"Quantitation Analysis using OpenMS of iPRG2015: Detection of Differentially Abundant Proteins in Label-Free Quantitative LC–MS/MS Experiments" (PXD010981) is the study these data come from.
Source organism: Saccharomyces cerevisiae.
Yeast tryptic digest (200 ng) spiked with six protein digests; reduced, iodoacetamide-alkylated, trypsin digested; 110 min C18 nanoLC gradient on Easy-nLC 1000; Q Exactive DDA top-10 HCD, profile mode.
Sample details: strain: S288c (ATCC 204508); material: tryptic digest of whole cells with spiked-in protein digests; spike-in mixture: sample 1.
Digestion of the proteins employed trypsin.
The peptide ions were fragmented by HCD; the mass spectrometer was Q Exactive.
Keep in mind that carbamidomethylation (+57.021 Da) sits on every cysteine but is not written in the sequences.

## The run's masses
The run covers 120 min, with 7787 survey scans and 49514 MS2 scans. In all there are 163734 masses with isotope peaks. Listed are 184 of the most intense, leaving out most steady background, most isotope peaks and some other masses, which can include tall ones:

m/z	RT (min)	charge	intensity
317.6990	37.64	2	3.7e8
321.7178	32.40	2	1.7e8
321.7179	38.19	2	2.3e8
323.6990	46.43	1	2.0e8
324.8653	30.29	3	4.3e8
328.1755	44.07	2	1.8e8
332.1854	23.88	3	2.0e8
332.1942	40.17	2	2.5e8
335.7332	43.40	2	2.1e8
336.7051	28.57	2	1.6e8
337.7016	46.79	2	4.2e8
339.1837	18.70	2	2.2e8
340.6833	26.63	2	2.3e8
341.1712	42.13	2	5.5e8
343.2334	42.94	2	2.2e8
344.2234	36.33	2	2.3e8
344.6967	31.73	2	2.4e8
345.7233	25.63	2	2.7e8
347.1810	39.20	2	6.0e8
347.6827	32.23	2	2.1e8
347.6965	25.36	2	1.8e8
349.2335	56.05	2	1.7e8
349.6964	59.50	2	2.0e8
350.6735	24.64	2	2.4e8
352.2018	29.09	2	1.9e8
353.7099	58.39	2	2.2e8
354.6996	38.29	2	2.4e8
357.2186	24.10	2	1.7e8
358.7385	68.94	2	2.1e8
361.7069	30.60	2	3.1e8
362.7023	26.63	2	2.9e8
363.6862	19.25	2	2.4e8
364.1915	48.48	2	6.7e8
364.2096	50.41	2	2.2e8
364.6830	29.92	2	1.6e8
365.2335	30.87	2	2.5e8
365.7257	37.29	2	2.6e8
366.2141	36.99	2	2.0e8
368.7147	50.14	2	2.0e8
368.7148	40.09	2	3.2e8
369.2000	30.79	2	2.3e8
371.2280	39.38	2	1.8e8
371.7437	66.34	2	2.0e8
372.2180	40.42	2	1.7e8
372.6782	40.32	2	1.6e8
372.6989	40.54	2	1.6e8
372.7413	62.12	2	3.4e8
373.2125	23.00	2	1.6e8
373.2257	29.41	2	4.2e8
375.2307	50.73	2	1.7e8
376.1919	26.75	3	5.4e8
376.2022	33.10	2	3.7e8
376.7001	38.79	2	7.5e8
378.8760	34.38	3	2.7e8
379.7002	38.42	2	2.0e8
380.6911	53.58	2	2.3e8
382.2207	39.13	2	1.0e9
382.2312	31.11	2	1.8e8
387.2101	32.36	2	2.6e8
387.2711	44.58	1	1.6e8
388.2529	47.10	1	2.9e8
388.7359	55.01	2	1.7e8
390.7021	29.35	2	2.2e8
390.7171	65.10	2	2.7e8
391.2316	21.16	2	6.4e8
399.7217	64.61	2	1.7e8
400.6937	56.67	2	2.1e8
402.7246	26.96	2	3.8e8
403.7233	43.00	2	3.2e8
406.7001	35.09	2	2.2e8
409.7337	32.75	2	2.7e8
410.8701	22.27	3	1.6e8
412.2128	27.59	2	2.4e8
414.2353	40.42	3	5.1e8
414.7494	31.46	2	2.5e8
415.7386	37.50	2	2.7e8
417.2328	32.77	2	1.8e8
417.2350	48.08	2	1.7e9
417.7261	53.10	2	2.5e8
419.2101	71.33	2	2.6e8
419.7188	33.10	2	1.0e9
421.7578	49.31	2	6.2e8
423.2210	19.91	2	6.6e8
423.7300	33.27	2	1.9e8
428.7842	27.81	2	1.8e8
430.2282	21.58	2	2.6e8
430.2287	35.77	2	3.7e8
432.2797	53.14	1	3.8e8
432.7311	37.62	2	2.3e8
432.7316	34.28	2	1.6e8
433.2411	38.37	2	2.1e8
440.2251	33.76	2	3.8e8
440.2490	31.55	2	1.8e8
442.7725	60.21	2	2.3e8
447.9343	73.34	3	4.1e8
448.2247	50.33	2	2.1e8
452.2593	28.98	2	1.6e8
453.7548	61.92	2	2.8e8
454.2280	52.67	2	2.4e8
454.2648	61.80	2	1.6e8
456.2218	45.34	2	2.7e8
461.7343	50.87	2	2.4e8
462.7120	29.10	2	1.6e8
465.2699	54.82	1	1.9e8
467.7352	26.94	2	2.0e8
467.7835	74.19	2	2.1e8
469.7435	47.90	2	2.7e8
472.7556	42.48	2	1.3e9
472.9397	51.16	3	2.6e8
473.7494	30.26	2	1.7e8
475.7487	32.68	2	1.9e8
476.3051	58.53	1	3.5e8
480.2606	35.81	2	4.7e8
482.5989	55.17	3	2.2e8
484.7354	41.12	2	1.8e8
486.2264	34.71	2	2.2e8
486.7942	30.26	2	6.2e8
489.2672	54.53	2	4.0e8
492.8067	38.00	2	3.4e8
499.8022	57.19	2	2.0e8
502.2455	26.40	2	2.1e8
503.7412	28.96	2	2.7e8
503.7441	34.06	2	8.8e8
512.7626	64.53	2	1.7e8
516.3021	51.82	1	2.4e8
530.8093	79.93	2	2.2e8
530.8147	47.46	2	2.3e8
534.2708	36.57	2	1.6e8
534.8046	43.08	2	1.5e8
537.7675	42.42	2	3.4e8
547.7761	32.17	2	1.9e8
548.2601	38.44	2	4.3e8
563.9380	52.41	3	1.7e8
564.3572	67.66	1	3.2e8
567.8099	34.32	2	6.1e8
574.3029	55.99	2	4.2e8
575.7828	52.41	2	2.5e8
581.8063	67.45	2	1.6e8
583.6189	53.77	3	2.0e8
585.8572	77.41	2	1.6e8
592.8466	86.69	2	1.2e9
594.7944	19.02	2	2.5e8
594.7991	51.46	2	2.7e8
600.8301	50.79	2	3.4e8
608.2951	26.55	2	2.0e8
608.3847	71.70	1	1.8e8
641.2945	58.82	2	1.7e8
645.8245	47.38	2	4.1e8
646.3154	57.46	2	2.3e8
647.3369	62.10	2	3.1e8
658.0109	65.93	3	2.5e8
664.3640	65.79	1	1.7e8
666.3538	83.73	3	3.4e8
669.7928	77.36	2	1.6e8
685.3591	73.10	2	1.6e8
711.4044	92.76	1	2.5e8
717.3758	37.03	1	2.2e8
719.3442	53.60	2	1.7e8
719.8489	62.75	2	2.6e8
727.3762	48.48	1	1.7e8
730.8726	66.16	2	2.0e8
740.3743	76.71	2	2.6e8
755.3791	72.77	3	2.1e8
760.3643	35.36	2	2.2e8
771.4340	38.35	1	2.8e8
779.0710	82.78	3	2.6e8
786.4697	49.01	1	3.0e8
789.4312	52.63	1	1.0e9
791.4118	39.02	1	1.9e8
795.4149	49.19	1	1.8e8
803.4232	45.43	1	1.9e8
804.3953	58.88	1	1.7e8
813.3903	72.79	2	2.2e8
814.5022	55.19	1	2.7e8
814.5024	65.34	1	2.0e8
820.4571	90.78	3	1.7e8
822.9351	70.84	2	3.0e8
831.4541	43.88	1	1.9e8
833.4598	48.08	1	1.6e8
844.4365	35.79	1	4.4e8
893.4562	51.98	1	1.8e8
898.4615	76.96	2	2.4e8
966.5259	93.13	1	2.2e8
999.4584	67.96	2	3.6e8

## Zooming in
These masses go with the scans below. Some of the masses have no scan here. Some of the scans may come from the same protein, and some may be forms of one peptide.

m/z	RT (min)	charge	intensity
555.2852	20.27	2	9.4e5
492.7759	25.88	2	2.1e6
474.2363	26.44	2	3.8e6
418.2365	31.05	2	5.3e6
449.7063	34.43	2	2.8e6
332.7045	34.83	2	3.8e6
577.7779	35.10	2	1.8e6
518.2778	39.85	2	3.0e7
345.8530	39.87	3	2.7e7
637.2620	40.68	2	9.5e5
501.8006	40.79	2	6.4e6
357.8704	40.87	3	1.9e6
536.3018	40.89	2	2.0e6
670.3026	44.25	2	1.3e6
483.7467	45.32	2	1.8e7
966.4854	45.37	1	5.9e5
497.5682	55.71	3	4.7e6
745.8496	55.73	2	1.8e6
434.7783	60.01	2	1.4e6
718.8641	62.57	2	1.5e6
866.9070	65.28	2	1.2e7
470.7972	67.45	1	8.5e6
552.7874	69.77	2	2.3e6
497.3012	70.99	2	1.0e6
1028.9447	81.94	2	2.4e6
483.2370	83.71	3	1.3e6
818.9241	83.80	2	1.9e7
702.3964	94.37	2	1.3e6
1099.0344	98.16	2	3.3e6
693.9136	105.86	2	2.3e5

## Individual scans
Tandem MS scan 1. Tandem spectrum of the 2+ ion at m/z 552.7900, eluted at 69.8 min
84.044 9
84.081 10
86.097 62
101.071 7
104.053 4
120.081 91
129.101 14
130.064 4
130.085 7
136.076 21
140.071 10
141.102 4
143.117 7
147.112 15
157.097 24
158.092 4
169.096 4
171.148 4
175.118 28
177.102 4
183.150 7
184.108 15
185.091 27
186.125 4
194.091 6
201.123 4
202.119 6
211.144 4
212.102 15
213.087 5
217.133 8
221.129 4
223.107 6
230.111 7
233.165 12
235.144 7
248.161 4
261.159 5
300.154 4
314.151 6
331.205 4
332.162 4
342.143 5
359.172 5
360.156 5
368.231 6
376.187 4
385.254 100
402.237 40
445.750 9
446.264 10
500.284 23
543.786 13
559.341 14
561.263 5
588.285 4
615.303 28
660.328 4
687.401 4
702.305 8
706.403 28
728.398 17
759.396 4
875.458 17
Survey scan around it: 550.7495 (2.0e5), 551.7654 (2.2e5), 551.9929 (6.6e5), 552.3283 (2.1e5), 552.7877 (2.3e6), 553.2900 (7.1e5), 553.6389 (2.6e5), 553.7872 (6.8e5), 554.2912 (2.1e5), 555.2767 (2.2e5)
Call: QTFLDDPLR
Assignment confidence: probable, 90%
Protein: CCA tRNA nucleotidyltransferase, mitochondrial (CCA1, P21269)
Ion assignments: 175.118 (y1), 385.254 (y3), 500.284 (y4), 615.303 (y5), 728.398 (y6), 875.458 (y7), 230.111 (b2), 158.092 (y1-17), 368.231 (y3-17), 212.102 (b2-18), 213.087 (b2-17), 359.172 (b3-18), 360.156 (b3-17), 702.305 (b6-18), 101.071 (a1), 202.119 (a2), 543.786 (prec-18^2), 183.150 (int PL-28), 211.144 (int PL), 233.165 (int FL-28), 261.159 (int FL), 376.187 (int FLD), 84.044 (imm(Q-17)), 86.097 (imm(L/I)), 120.081 (imm(F))

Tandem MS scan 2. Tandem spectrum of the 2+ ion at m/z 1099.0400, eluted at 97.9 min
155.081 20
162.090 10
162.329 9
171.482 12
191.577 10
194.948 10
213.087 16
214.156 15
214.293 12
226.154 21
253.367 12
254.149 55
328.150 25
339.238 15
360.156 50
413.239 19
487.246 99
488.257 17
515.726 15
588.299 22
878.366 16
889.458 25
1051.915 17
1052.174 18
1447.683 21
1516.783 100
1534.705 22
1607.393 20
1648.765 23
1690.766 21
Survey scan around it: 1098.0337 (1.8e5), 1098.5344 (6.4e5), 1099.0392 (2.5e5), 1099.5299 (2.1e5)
Call: FFPGVISQEWDSTLTPNEK via the M+2 peak
Assignment confidence: probable, 90%
Protein: Transcription factor tau 55 kDa subunit (TFC7, Q12415)
Ion assignments: 487.246 (y4), 588.299 (y5), 889.458 (y8), 1447.683 (y12), 1534.705 (y13), 254.149 (int PGV), 413.239 (int TLTP)

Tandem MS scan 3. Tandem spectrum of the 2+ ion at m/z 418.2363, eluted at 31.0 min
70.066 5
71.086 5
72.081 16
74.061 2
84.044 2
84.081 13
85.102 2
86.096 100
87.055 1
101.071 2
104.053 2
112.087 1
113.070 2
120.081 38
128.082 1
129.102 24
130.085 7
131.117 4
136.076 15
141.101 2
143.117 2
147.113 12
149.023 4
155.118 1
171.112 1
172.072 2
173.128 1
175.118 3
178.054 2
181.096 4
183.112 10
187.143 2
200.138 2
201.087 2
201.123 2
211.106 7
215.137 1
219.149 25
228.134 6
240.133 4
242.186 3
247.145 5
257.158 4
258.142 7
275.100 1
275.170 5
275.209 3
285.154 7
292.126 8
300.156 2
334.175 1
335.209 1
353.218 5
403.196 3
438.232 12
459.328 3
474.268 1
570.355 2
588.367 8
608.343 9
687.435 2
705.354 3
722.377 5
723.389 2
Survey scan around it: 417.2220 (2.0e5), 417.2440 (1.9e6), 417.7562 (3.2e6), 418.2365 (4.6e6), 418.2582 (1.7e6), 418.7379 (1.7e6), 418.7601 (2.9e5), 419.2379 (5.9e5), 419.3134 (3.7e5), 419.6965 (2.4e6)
Call: LNGIYQK
Assignment confidence: confident, 99%
Protein: Glutathione reductase (GLR1, P41921)
Ion assignments: 147.113 (y1), 275.170 (y2), 438.232 (y3), 608.343 (y5), 722.377 (y6), 228.134 (b2), 285.154 (b3), 129.102 (y1-18), 130.085 (y1-17), 258.142 (y2-17), 705.354 (y6-17), 211.106 (b2-17), 200.138 (a2), 257.158 (a3), 143.117 (int GI-28), 171.112 (int GI), 172.072 (int NG), 292.126 (int YQ), 334.175 (int GIY), 84.044 (imm(Q-17)), 84.081 (imm(K-17)), 86.096 (imm(L/I)), 87.055 (imm(N)), 101.071 (imm(Q)), 136.076 (imm(Y))

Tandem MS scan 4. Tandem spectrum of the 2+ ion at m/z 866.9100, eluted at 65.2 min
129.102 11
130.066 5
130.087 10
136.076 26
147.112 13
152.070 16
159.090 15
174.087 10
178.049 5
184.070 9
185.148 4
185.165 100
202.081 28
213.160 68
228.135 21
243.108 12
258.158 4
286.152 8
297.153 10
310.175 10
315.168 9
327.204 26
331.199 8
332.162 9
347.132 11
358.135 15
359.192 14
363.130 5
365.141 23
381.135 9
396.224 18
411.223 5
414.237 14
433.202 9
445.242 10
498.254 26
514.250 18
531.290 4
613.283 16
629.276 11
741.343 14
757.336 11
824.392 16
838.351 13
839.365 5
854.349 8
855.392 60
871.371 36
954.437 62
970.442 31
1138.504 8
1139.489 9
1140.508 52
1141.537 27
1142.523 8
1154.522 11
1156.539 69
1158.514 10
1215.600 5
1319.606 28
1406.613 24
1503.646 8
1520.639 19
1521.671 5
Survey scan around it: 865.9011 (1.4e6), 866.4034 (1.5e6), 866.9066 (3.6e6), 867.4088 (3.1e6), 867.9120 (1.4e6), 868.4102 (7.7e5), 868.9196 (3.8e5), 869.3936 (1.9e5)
Call: unidentified

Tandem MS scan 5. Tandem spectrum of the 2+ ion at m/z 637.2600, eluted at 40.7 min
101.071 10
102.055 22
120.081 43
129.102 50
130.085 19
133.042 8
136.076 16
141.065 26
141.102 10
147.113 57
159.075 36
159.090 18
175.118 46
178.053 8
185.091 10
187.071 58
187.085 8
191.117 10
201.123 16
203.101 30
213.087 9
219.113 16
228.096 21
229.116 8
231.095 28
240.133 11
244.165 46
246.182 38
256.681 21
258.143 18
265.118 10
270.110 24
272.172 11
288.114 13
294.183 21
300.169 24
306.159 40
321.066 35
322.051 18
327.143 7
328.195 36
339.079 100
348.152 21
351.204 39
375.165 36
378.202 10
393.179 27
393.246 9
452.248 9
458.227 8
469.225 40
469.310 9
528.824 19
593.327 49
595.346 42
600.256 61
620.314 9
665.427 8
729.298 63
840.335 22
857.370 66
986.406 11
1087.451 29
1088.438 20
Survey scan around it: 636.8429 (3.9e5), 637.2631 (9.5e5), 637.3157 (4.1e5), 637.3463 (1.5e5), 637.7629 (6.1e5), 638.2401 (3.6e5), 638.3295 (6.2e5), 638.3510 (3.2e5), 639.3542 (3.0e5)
Call: GETEQEMYMR
Assignment confidence: confident, 99%
Protein: Transcription factor tau 55 kDa subunit (TFC7, Q12415)
Ion assignments: 175.118 (y1), 306.159 (y2), 469.225 (y3), 600.256 (y4), 729.298 (y5), 857.370 (y6), 986.406 (y7), 1087.451 (y8), 187.071 (b2), 288.114 (b3), 840.335 (y6-17), 270.110 (b3-18), 159.075 (a2), 101.071 (imm(Q)), 102.055 (imm(E)), 136.076 (imm(Y))

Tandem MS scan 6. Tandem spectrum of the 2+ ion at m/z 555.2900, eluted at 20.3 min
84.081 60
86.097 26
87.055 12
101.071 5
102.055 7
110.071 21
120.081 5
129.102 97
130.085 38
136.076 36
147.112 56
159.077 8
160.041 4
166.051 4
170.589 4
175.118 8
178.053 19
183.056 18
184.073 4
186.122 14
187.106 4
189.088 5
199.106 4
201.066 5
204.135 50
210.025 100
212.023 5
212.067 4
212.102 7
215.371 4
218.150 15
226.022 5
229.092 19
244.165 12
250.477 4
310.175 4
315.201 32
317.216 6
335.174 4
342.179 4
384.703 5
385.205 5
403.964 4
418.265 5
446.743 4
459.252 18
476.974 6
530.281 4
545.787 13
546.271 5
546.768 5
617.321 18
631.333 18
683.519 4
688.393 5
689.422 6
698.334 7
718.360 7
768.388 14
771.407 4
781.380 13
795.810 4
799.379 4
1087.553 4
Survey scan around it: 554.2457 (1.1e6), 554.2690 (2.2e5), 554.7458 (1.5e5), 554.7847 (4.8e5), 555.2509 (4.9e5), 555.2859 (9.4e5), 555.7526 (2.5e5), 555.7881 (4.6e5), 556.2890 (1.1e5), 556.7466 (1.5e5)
Call: NNLHGQELGK
Assignment confidence: likely, 80%
Protein: Transcription initiation factor IIF subunit beta (TFG2, P41896), if the peptide is right
Ion assignments: 147.112 (y1), 204.135 (y2), 317.216 (y3), 631.333 (y6), 768.388 (y7), 384.703 (y7^2), 229.092 (b2), 342.179 (b3), 129.102 (y1-18), 130.085 (y1-17), 186.122 (y2-18), 187.106 (y2-17), 212.067 (b2-17), 87.055 (a1), 546.768 (prec-17^2), 84.081 (imm(K-17)), 86.097 (imm(L/I)), 101.071 (imm(Q)), 102.055 (imm(E)), 110.071 (imm(H)), 385.205 (y7^2+i)

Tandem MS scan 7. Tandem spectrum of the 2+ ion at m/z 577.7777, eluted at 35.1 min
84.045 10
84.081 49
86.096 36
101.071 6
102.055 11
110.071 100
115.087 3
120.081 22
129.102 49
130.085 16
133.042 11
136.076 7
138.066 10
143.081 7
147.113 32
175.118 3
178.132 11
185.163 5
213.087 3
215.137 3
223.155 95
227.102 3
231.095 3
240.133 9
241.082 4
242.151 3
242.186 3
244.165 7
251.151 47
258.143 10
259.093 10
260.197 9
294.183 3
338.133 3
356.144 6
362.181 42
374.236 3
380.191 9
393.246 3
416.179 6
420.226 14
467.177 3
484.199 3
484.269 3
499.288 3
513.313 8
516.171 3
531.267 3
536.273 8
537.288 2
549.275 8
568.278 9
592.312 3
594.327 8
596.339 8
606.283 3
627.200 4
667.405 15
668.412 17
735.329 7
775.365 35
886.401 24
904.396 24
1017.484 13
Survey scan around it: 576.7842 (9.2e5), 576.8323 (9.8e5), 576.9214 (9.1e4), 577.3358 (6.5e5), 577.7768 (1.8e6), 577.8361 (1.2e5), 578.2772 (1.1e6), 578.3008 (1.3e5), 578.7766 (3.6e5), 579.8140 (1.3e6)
Call: HIEPEECLK
Assignment confidence: confident, 99%
Protein: Adenine deaminase (AAH1, P53909)
Ion assignments: 147.113 (y1), 260.197 (y2), 420.226 (y3), 549.275 (y4), 775.365 (y6), 904.396 (y7), 1017.484 (y8), 251.151 (b2), 380.191 (b3), 606.283 (b5), 735.329 (b6), 129.102 (y1-18), 130.085 (y1-17), 242.186 (y2-18), 531.267 (y4-18), 886.401 (y7-18), 362.181 (b3-18), 223.155 (a2), 227.102 (int EP), 231.095 (int EE-28), 241.082 (int EE-18), 259.093 (int EE), 338.133 (int EPE-18), 356.144 (int EPE), 516.171 (int PEEC), 84.045 (imm(E-18)), 84.081 (imm(K-17)), 86.096 (imm(L/I)), 102.055 (imm(E)), 110.071 (imm(H)), 133.042 (imm(C(cam)))

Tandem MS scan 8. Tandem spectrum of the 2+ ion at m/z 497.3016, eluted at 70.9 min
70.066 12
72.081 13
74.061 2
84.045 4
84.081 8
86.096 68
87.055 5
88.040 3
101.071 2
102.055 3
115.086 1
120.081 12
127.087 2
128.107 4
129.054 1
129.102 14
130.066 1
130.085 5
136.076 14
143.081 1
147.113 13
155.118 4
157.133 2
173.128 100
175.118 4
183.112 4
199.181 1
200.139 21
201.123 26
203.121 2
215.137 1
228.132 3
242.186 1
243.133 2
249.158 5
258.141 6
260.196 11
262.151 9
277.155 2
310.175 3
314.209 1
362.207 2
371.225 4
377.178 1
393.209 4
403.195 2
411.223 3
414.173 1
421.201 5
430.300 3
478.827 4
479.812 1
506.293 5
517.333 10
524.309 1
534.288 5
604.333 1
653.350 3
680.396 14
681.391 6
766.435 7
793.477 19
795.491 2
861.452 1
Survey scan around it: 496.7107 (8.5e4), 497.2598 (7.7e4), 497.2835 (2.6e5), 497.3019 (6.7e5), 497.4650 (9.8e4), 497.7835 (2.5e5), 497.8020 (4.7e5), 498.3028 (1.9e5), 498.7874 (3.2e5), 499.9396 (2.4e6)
Call: SILYSGIIK
Assignment confidence: confident, 99%
Protein: tRNA (34-2'-O)-methyltransferase regulator RTT10 (RTT10, Q08924)
Ion assignments: 147.113 (y1), 260.196 (y2), 430.300 (y4), 517.333 (y5), 680.396 (y6), 793.477 (y7), 201.123 (b2), 314.209 (b3), 129.102 (y1-18), 130.085 (y1-17), 242.186 (y2-18), 183.112 (b2-18), 173.128 (a2), 249.158 (int LY-28), 277.155 (int LY), 371.225 (int SGII), 84.081 (imm(K-17)), 86.096 (imm(L/I)), 136.076 (imm(Y))

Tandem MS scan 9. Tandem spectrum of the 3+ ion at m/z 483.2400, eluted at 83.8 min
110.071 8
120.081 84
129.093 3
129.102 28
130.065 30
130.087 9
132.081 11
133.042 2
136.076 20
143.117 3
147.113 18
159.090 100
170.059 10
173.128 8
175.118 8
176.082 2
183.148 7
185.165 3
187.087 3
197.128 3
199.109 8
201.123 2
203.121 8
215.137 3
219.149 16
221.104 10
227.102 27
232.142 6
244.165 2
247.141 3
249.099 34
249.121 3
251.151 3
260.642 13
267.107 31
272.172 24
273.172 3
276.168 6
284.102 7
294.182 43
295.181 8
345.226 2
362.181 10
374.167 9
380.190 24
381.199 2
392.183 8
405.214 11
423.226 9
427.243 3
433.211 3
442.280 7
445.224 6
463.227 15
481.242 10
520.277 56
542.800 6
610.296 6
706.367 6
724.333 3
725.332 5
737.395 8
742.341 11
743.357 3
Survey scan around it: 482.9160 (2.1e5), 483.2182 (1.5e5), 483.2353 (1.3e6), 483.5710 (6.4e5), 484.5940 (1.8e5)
Call: EHLTFNWPEFK
Assignment confidence: probable, 90%
Protein: Glutathione reductase (GLR1, P41921)
Ion assignments: 147.113 (y1), 294.182 (y2), 423.226 (y3), 520.277 (y4), 260.642 (y4^2), 706.367 (y5), 267.107 (b2), 380.190 (b3), 481.242 (b4), 742.341 (b6), 129.102 (y1-18), 130.087 (y1-17), 405.214 (y3-18), 249.099 (b2-18), 362.181 (b3-18), 463.227 (b4-18), 610.296 (b5-18), 724.333 (b6-18), 725.332 (b6-17), 197.128 (int LT-18), 199.109 (int PE-28), 215.137 (int LT), 227.102 (int PE), 251.151 (int HL), 110.071 (imm(H)), 120.081 (imm(F)), 159.090 (imm(W))

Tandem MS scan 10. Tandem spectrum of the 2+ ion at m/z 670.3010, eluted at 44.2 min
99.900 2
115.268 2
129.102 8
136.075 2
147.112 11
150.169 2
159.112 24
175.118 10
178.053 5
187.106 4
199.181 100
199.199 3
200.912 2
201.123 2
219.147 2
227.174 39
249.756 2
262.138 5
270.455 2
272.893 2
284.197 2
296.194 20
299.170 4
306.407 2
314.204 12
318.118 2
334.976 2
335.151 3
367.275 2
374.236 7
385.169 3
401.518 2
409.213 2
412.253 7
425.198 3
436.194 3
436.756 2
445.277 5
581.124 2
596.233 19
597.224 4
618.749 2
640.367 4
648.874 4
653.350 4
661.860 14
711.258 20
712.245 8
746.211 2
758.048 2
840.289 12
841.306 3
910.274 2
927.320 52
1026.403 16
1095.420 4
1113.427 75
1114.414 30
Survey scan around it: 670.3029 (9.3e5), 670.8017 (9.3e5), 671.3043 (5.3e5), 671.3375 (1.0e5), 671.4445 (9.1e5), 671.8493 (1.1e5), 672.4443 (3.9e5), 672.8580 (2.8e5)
Call: LISVSEDCTCR
Assignment confidence: confident, 99%
Protein: tRNA (34-2'-O)-methyltransferase regulator RTT10 (RTT10, Q08924)
Ion assignments: 175.118 (y1), 335.151 (y2), 436.194 (y3), 596.233 (y4), 711.258 (y5), 840.289 (y6), 927.320 (y7), 1026.403 (y8), 1113.427 (y9), 227.174 (b2), 314.204 (b3), 318.118 (y2-17), 1095.420 (y9-18), 296.194 (b3-18), 199.181 (a2), 159.112 (int SV-28), 187.106 (int SV), 201.123 (int IS)

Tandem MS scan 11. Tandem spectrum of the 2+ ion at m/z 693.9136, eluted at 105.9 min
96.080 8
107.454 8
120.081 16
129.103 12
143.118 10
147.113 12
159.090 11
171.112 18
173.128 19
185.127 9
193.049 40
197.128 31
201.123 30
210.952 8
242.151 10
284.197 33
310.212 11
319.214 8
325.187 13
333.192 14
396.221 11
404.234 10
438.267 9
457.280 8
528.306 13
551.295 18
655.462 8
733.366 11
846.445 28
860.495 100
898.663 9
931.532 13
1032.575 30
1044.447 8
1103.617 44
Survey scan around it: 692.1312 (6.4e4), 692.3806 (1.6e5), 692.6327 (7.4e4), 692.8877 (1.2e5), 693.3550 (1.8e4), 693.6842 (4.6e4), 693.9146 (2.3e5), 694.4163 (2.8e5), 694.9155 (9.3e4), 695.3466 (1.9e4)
Call: LGIATAPVLFAWK
Assignment confidence: probable, 90%
Protein: Hexaprenyl pyrophosphate synthase, mitochondrial (COQ1, P18900)
Ion assignments: 147.113 (y1), 333.192 (y2), 404.234 (y3), 551.295 (y4), 860.495 (y7), 931.532 (y8), 1032.575 (y9), 1103.617 (y10), 171.112 (b2), 284.197 (b3), 129.103 (y1-18), 438.267 (b5-18), 143.118 (a2), 185.127 (int IA), 197.128 (int PV), 242.151 (int GIA), 310.212 (int PVL), 457.280 (int PVLF), 120.081 (imm(F)), 159.090 (imm(W))

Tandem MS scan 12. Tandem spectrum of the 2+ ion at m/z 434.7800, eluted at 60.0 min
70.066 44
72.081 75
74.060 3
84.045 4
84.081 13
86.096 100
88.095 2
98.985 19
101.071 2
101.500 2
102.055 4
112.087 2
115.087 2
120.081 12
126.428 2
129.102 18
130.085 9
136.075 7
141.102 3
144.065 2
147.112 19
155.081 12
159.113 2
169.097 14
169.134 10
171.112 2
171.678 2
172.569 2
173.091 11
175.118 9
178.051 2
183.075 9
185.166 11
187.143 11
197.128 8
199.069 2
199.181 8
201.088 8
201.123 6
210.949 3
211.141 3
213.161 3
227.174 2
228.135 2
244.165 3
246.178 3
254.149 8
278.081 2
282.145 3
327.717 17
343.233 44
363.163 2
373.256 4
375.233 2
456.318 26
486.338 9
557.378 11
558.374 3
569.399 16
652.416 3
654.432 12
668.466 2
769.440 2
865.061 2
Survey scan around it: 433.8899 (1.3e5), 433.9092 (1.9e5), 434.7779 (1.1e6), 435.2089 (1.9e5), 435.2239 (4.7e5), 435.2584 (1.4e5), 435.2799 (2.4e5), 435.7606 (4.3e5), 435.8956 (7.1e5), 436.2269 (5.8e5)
Call: EAVILPVK
Assignment confidence: probable, 90%
Protein: Vacuolar protein sorting-associated protein 4 (VPS4, P52917)
Ion assignments: 147.112 (y1), 246.178 (y2), 343.233 (y3), 456.318 (y4), 569.399 (y5), 668.466 (y6), 201.088 (b2), 129.102 (y1-18), 130.085 (y1-17), 183.075 (b2-18), 282.145 (b3-18), 102.055 (a1), 173.091 (a2), 169.134 (int PV-28), 171.112 (int AV), 185.166 (int VI-28), 197.128 (int PV), 199.181 (int IL-28), 213.161 (int VI), 227.174 (int IL), 70.066 (imm(P)), 72.081 (imm(V)), 84.045 (imm(E-18)), 84.081 (imm(K-17)), 86.096 (imm(L/I))

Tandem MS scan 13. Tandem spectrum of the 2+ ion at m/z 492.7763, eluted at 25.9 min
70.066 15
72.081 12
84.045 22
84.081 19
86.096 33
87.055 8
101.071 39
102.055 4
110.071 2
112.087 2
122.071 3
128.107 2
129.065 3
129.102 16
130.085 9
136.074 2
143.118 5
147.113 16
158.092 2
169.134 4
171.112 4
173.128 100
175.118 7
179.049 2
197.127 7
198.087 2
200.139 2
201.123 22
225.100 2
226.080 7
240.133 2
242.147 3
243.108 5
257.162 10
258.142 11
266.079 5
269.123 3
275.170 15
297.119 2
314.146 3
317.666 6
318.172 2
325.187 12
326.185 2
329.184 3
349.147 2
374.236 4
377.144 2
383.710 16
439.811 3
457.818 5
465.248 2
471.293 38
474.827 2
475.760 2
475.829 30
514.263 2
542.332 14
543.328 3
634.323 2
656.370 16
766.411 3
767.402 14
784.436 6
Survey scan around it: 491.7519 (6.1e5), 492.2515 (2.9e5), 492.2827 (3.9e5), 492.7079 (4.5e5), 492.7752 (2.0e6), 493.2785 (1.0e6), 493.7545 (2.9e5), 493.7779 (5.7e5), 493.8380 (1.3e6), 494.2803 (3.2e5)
Call: SLQNAPVQK
Assignment confidence: confident, 99%
Protein: ATP-dependent RNA helicase DBP8 (DBP8, P38719)
Ion assignments: 147.113 (y1), 275.170 (y2), 374.236 (y3), 471.293 (y4), 542.332 (y5), 656.370 (y6), 784.436 (y7), 201.123 (b2), 329.184 (b3), 514.263 (b5), 129.102 (y1-18), 130.085 (y1-17), 257.162 (y2-18), 258.142 (y2-17), 767.402 (y7-17), 173.128 (a2), 169.134 (int PV-28), 197.127 (int PV), 243.108 (int QN), 314.146 (int QNA), 325.187 (int PVQ), 70.066 (imm(P)), 72.081 (imm(V)), 84.045 (imm(Q-17)), 84.081 (imm(K-17)), 86.096 (imm(L/I)), 87.055 (imm(N)), 101.071 (imm(Q))

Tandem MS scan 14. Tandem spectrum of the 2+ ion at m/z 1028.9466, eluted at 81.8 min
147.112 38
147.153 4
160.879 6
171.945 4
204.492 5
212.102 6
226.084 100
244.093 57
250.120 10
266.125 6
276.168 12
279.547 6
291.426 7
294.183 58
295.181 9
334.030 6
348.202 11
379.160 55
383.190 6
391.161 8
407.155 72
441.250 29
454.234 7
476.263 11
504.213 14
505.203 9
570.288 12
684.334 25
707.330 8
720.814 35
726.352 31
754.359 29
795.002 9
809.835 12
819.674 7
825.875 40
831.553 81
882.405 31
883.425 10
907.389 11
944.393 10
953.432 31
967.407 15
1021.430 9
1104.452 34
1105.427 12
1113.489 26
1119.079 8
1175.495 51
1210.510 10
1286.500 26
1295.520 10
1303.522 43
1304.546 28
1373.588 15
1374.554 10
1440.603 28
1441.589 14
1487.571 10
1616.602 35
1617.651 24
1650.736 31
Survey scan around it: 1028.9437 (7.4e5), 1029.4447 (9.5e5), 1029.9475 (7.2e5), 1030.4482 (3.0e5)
Call: [+42.0106]-SNYPLHQACMENEFFK
Assignment confidence: confident, 99%
Protein: Probable 26S proteasome regulatory subunit p28 (NAS6, P50086)
Ion assignments: 147.112 (y1), 294.183 (y2), 441.250 (y3), 570.288 (y4), 684.334 (y5), 1104.452 (y8), 1175.495 (y9), 1303.522 (y10), 1440.603 (y11), 720.814 (y11^2), 1650.736 (y13), 825.875 (y13^2), 907.389 (y14^2), 244.093 (b2), 407.155 (b3), 504.213 (b4), 754.359 (b6), 882.405 (b7), 953.432 (b8), 1113.489 (b9), 1373.588 (b11), 276.168 (y2-18), 1286.500 (y10-17), 226.084 (b2-18), 379.160 (a3), 726.352 (a6), 266.125 (int HQ), 348.202 (int PLH), 391.161 (int NEF), 476.263 (int PLHQ), 707.330 (int PLHQAC)

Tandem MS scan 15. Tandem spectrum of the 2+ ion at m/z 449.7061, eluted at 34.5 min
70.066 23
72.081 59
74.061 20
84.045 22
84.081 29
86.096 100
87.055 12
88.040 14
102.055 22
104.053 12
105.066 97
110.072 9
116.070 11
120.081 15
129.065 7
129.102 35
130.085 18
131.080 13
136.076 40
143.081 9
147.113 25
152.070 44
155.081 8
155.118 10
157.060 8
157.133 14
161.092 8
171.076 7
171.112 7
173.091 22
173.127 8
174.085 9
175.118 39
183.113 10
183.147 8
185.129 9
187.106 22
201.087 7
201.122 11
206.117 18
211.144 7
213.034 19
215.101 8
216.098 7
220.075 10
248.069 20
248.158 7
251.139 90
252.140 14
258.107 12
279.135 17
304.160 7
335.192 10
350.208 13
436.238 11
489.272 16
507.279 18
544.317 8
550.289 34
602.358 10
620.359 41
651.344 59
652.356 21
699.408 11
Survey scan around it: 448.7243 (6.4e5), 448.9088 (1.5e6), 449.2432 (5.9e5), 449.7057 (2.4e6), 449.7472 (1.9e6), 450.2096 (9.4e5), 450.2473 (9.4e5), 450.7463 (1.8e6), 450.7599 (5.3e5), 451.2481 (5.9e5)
Call: SCTVFER
Assignment confidence: probable, 95%
Protein: Uncharacterized transporter YBR287W (YBR287W, P38355)
Ion assignments: 175.118 (y1), 304.160 (y2), 550.289 (y4), 651.344 (y5), 248.069 (b2), 220.075 (a2), 72.081 (imm(V)), 74.061 (imm(T)), 84.045 (imm(E-18)), 102.055 (imm(E)), 120.081 (imm(F))

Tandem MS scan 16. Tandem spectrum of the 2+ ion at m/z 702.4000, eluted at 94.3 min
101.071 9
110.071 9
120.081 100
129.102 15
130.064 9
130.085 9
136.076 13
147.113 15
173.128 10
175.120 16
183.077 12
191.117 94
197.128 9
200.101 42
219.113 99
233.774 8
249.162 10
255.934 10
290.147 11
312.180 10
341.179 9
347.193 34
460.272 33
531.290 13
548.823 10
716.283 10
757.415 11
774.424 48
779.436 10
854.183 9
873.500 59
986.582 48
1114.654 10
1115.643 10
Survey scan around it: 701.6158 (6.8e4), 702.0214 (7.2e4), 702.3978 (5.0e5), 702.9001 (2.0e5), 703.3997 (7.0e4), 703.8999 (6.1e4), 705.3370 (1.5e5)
Call: AFAQLVNTVLAEK
Assignment confidence: confident, 99%
Protein: Calcium/calmodulin-dependent protein kinase I (CMK1, P27466)
Ion assignments: 147.113 (y1), 347.193 (y3), 460.272 (y4), 774.424 (y7), 873.500 (y8), 986.582 (y9), 1114.654 (y10), 219.113 (b2), 290.147 (b3), 531.290 (b5), 129.102 (y1-18), 130.085 (y1-17), 757.415 (y7-17), 548.823 (y10-18^2), 191.117 (a2), 200.101 (int AQ), 101.071 (imm(Q)), 120.081 (imm(F))

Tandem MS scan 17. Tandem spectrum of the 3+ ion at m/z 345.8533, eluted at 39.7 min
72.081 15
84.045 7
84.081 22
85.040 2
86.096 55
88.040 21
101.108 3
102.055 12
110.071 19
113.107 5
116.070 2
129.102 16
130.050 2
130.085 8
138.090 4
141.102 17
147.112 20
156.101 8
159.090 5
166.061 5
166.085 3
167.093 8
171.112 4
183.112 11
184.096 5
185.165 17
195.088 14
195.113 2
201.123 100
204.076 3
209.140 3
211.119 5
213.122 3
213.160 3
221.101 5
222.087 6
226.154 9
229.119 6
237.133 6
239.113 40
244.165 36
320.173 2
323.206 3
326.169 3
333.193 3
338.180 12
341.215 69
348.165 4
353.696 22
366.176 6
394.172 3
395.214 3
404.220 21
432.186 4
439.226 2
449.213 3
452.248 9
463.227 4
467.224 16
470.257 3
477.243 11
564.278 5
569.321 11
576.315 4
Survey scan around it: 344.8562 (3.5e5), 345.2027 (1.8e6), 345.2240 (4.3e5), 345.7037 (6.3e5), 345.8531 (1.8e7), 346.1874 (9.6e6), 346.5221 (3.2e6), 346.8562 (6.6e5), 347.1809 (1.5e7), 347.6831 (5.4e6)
Call: DLTHVEPPK
Assignment confidence: confident, 99%
Protein: Ketol-acid reductoisomerase, mitochondrial (ILV5, P06168)
Ion assignments: 147.112 (y1), 244.165 (y2), 341.215 (y3), 171.112 (y3^2), 470.257 (y4), 569.321 (y5), 353.696 (y6^2), 404.220 (y7^2), 229.119 (b2), 467.224 (b4), 348.165 (b6^2), 129.102 (y1-18), 130.085 (y1-17), 226.154 (y2-18), 323.206 (y3-18), 452.248 (y4-18), 395.214 (y7-18^2), 449.213 (b4-18), 88.040 (a1), 201.123 (a2), 439.226 (a4), 195.113 (int PP), 209.140 (int HV-28), 211.119 (int TH-28), 221.101 (int TH-18), 237.133 (int HV), 239.113 (int TH), 326.169 (int VEP), 338.180 (int THV), 366.176 (int HVE), 463.227 (int HVEP), 72.081 (imm(V)), 84.045 (imm(E-18)), 84.081 (imm(K-17)), 86.096 (imm(L/I)), 101.108 (imm(K)), 102.055 (imm(E)), 110.071 (imm(H))

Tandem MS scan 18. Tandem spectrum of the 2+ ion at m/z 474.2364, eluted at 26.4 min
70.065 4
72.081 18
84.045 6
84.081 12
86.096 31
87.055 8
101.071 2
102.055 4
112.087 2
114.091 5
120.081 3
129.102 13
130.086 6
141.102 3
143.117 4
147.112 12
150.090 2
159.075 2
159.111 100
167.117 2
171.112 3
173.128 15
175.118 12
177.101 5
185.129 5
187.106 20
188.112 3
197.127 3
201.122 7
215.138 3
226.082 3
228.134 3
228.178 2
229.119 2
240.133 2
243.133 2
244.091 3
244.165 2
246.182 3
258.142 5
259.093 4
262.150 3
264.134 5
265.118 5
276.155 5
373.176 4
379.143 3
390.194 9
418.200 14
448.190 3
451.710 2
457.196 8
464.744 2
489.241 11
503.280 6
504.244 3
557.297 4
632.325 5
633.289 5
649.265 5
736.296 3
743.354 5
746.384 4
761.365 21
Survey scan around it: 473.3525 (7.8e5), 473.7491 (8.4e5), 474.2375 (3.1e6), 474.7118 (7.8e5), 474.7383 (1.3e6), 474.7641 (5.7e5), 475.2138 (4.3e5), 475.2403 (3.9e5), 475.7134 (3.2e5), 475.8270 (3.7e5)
Call: SVEELNEK
Assignment confidence: confident, 99%
Protein: Adenine deaminase (AAH1, P53909)
Ion assignments: 147.112 (y1), 276.155 (y2), 390.194 (y3), 503.280 (y4), 632.325 (y5), 761.365 (y6), 187.106 (b2), 129.102 (y1-18), 130.086 (y1-17), 258.142 (y2-18), 373.176 (y3-17), 743.354 (y6-18), 159.111 (a2), 201.122 (int VE-28), 215.138 (int EL-28), 226.082 (int NE-18), 228.134 (int LN), 229.119 (int VE), 243.133 (int EL), 244.091 (int NE), 259.093 (int EE), 72.081 (imm(V)), 84.045 (imm(E-18)), 84.081 (imm(K-17)), 86.096 (imm(L/I)), 87.055 (imm(N)), 102.055 (imm(E)), 188.112 (b2+i)

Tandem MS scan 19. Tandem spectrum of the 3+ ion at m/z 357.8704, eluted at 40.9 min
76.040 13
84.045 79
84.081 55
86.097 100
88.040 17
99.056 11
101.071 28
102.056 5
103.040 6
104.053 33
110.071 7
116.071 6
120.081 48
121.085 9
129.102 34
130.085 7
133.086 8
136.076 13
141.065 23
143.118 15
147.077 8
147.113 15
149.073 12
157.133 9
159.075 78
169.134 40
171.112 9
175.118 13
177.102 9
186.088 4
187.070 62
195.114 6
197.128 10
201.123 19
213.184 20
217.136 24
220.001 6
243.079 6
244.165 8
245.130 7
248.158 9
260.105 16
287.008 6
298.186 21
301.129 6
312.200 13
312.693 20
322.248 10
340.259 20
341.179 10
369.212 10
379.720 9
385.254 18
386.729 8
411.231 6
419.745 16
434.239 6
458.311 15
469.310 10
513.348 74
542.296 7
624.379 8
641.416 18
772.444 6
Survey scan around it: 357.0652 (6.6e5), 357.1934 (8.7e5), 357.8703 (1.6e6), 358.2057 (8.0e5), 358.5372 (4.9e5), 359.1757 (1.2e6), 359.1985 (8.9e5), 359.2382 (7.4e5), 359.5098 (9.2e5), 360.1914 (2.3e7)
Call: DALMQPIRK
Assignment confidence: confident, 99%
Protein: Vacuolar protein sorting-associated protein 4 (VPS4, P52917)
Ion assignments: 147.113 (y1), 513.348 (y4), 641.416 (y5), 772.444 (y6), 386.729 (y6^2), 187.070 (b2), 129.102 (y1-18), 130.085 (y1-17), 624.379 (y5-17), 312.693 (y5-17^2), 88.040 (a1), 159.075 (a2), 84.045 (imm(Q-17)), 84.081 (imm(K-17)), 86.097 (imm(L/I)), 101.071 (imm(Q)), 104.053 (imm(M))

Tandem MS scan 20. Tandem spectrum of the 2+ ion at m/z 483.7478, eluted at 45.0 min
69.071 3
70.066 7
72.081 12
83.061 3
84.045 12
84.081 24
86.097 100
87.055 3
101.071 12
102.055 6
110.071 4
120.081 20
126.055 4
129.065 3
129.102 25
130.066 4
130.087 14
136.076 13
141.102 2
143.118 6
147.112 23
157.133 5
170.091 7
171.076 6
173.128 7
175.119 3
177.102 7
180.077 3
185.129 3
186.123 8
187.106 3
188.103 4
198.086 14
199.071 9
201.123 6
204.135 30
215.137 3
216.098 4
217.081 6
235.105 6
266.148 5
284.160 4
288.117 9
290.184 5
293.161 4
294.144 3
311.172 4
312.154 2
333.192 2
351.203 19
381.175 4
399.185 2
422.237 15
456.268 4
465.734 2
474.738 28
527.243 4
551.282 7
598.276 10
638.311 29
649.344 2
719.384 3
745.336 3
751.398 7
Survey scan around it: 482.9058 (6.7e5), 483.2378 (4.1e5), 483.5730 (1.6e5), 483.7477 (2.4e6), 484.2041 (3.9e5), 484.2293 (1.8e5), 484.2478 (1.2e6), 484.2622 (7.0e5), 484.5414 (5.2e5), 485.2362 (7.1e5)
Call: QSISEAFGK
Assignment confidence: probable, 90%
Ion assignments: 147.112 (y1), 204.135 (y2), 351.203 (y3), 422.237 (y4), 551.282 (y5), 638.311 (y6), 751.398 (y7), 216.098 (b2), 129.102 (y1-18), 130.087 (y1-17), 186.123 (y2-18), 187.106 (y2-17), 333.192 (y3-18), 198.086 (b2-18), 199.071 (b2-17), 311.172 (b3-18), 312.154 (b3-17), 399.185 (b4-17), 527.243 (b5-18), 598.276 (b6-18), 101.071 (a1), 188.103 (a2), 474.738 (prec-18^2), 173.128 (int SI-28), 201.123 (int SI), 217.081 (int SE), 288.117 (int SEA), 84.045 (imm(E-18)), 84.081 (imm(K-17)), 86.097 (imm(L/I)), 102.055 (imm(E)), 120.081 (imm(F))

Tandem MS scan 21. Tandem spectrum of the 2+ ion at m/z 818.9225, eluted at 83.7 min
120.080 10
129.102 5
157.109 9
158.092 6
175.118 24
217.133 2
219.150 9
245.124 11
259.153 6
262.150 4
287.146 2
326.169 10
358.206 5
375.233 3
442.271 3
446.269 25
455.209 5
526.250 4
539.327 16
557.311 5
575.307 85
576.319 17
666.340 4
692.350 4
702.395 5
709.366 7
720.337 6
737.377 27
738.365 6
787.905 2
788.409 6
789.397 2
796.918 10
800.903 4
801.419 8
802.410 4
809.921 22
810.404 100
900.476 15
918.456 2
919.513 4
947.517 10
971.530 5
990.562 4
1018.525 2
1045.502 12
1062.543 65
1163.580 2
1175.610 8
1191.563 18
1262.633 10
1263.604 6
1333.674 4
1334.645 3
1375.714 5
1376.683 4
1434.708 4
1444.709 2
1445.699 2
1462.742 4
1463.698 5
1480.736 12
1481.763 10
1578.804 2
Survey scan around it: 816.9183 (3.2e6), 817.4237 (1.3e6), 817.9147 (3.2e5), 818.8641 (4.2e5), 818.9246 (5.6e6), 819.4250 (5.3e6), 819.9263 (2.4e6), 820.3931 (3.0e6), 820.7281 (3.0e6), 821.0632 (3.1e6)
Call: no peptide assigned

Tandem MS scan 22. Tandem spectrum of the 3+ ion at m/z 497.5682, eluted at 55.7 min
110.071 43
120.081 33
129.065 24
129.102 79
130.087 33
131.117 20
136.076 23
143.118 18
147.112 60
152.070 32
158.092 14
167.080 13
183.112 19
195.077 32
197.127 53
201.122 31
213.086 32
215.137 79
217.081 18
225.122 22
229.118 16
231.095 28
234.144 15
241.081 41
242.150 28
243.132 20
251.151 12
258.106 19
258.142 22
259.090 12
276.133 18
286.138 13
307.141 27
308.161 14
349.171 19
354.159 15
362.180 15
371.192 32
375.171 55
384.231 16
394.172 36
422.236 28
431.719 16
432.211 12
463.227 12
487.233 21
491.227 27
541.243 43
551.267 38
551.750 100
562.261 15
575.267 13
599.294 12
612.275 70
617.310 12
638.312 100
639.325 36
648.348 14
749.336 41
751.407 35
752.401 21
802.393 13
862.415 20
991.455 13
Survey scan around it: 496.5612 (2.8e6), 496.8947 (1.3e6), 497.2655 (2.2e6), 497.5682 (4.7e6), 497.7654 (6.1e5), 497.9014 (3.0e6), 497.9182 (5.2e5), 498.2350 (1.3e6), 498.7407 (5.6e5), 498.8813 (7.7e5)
Call: EELQEIHAFSCK
Assignment confidence: confident, 99%
Protein: BolA-like protein 2 (BOL2, P53082)
Ion assignments: 147.112 (y1), 307.141 (y2), 394.172 (y3), 541.243 (y4), 612.275 (y5), 749.336 (y6), 375.171 (y6^2), 862.415 (y7), 991.455 (y8), 259.090 (b2), 129.102 (y1-18), 130.087 (y1-17), 487.233 (y8-18^2), 551.750 (y9-17^2), 241.081 (b2-18), 354.159 (b3-18), 231.095 (a2), 371.192 (int ELQ), 110.071 (imm(H)), 120.081 (imm(F))

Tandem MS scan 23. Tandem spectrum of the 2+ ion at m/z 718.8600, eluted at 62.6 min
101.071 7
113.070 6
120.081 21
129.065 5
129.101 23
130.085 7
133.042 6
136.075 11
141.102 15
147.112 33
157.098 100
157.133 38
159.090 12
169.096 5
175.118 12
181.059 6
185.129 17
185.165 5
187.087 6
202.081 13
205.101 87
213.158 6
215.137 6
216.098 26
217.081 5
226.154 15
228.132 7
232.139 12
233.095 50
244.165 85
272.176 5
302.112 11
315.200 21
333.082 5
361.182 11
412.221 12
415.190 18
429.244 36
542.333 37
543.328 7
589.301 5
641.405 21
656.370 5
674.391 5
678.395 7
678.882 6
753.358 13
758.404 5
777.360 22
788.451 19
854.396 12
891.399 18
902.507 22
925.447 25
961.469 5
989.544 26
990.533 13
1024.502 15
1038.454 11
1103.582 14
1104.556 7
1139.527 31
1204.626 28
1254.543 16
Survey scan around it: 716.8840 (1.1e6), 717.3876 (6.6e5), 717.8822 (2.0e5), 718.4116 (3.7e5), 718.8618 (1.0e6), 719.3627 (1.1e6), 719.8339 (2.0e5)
Call: TMTNSNFVLNAPK
Assignment confidence: confident, 99%
Protein: CCA tRNA nucleotidyltransferase, mitochondrial (CCA1, P21269)
Ion assignments: 147.112 (y1), 244.165 (y2), 315.200 (y3), 429.244 (y4), 542.333 (y5), 902.507 (y8), 989.544 (y9), 1103.582 (y10), 1204.626 (y11), 233.095 (b2), 129.101 (y1-18), 130.085 (y1-17), 226.154 (y2-18), 412.221 (y4-17), 205.101 (a2), 141.102 (int AP-28), 169.096 (int AP), 185.165 (int VL-28), 202.081 (int NS), 213.158 (int VL), 216.098 (int TN), 228.132 (int LN), 120.081 (imm(F))

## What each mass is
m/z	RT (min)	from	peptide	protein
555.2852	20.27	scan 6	NNLHGQELGK (uncertain)	TFG2, if the peptide is right
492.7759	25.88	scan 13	SLQNAPVQK	DBP8
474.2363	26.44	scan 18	SVEELNEK	AAH1
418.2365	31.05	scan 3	LNGIYQK	GLR1
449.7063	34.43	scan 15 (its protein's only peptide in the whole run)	SCTVFER	YBR287W (rests on one peptide)
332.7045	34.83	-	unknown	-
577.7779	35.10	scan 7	HIEPEECLK	AAH1
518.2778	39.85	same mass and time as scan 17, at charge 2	DLTHVEPPK	ILV5
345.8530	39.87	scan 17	DLTHVEPPK	ILV5
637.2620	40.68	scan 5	GETEQEMYMR	TFC7
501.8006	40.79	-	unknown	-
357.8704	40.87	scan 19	DALMQPIRK	VPS4
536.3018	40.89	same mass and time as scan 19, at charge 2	DALMQPIRK	VPS4
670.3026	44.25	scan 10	LISVSEDCTCR	RTT10
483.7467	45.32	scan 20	QSISEAFGK	-
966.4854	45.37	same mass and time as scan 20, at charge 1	QSISEAFGK	-
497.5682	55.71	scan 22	EELQEIHAFSCK	BOL2
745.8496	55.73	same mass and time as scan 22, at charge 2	EELQEIHAFSCK	BOL2
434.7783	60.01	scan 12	EAVILPVK	VPS4
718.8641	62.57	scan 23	TMTNSNFVLNAPK	CCA1
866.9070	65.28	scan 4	unknown	-
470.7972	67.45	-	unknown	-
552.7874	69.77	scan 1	QTFLDDPLR	CCA1
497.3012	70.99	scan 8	SILYSGIIK	RTT10
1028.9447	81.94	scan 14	[+42.0106]-SNYPLHQACMENEFFK	NAS6
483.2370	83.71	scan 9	EHLTFNWPEFK	GLR1
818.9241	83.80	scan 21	unknown	-
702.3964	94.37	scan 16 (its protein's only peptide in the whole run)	AFAQLVNTVLAEK	CMK1 (rests on one peptide)
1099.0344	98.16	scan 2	FFPGVISQEWDSTLTPNEK via the M+2 peak	TFC7
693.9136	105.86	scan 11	LGIATAPVLFAWK	COQ1

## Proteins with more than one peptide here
- Scans 1 and 23: 2 peptides of CCA tRNA nucleotidyltransferase, mitochondrial (CCA1, P21269). These scans cover residues 17-29 and 212-220 of its 546 residues.
- Scans 2 and 5: 2 peptides of Transcription factor tau 55 kDa subunit (TFC7, Q12415). These scans cover residues 114-142 of its 435 residues.
- Scans 3 and 9: 2 peptides of Glutathione reductase (GLR1, P41921). These scans cover residues 99-109 and 119-125 of its 483 residues.
- Scans 7 and 18: 2 peptides of Adenine deaminase (AAH1, P53909). These scans cover residues 46-53 and 146-154 of its 347 residues.
- Scans 8 and 10: 2 peptides of tRNA (34-2'-O)-methyltransferase regulator RTT10 (RTT10, Q08924). These scans cover residues 135-143 and 236-246 of its 1013 residues.
- Scans 12 and 19: 2 peptides of Vacuolar protein sorting-associated protein 4 (VPS4, P52917). These scans cover residues 147-154 and 345-353 of its 437 residues.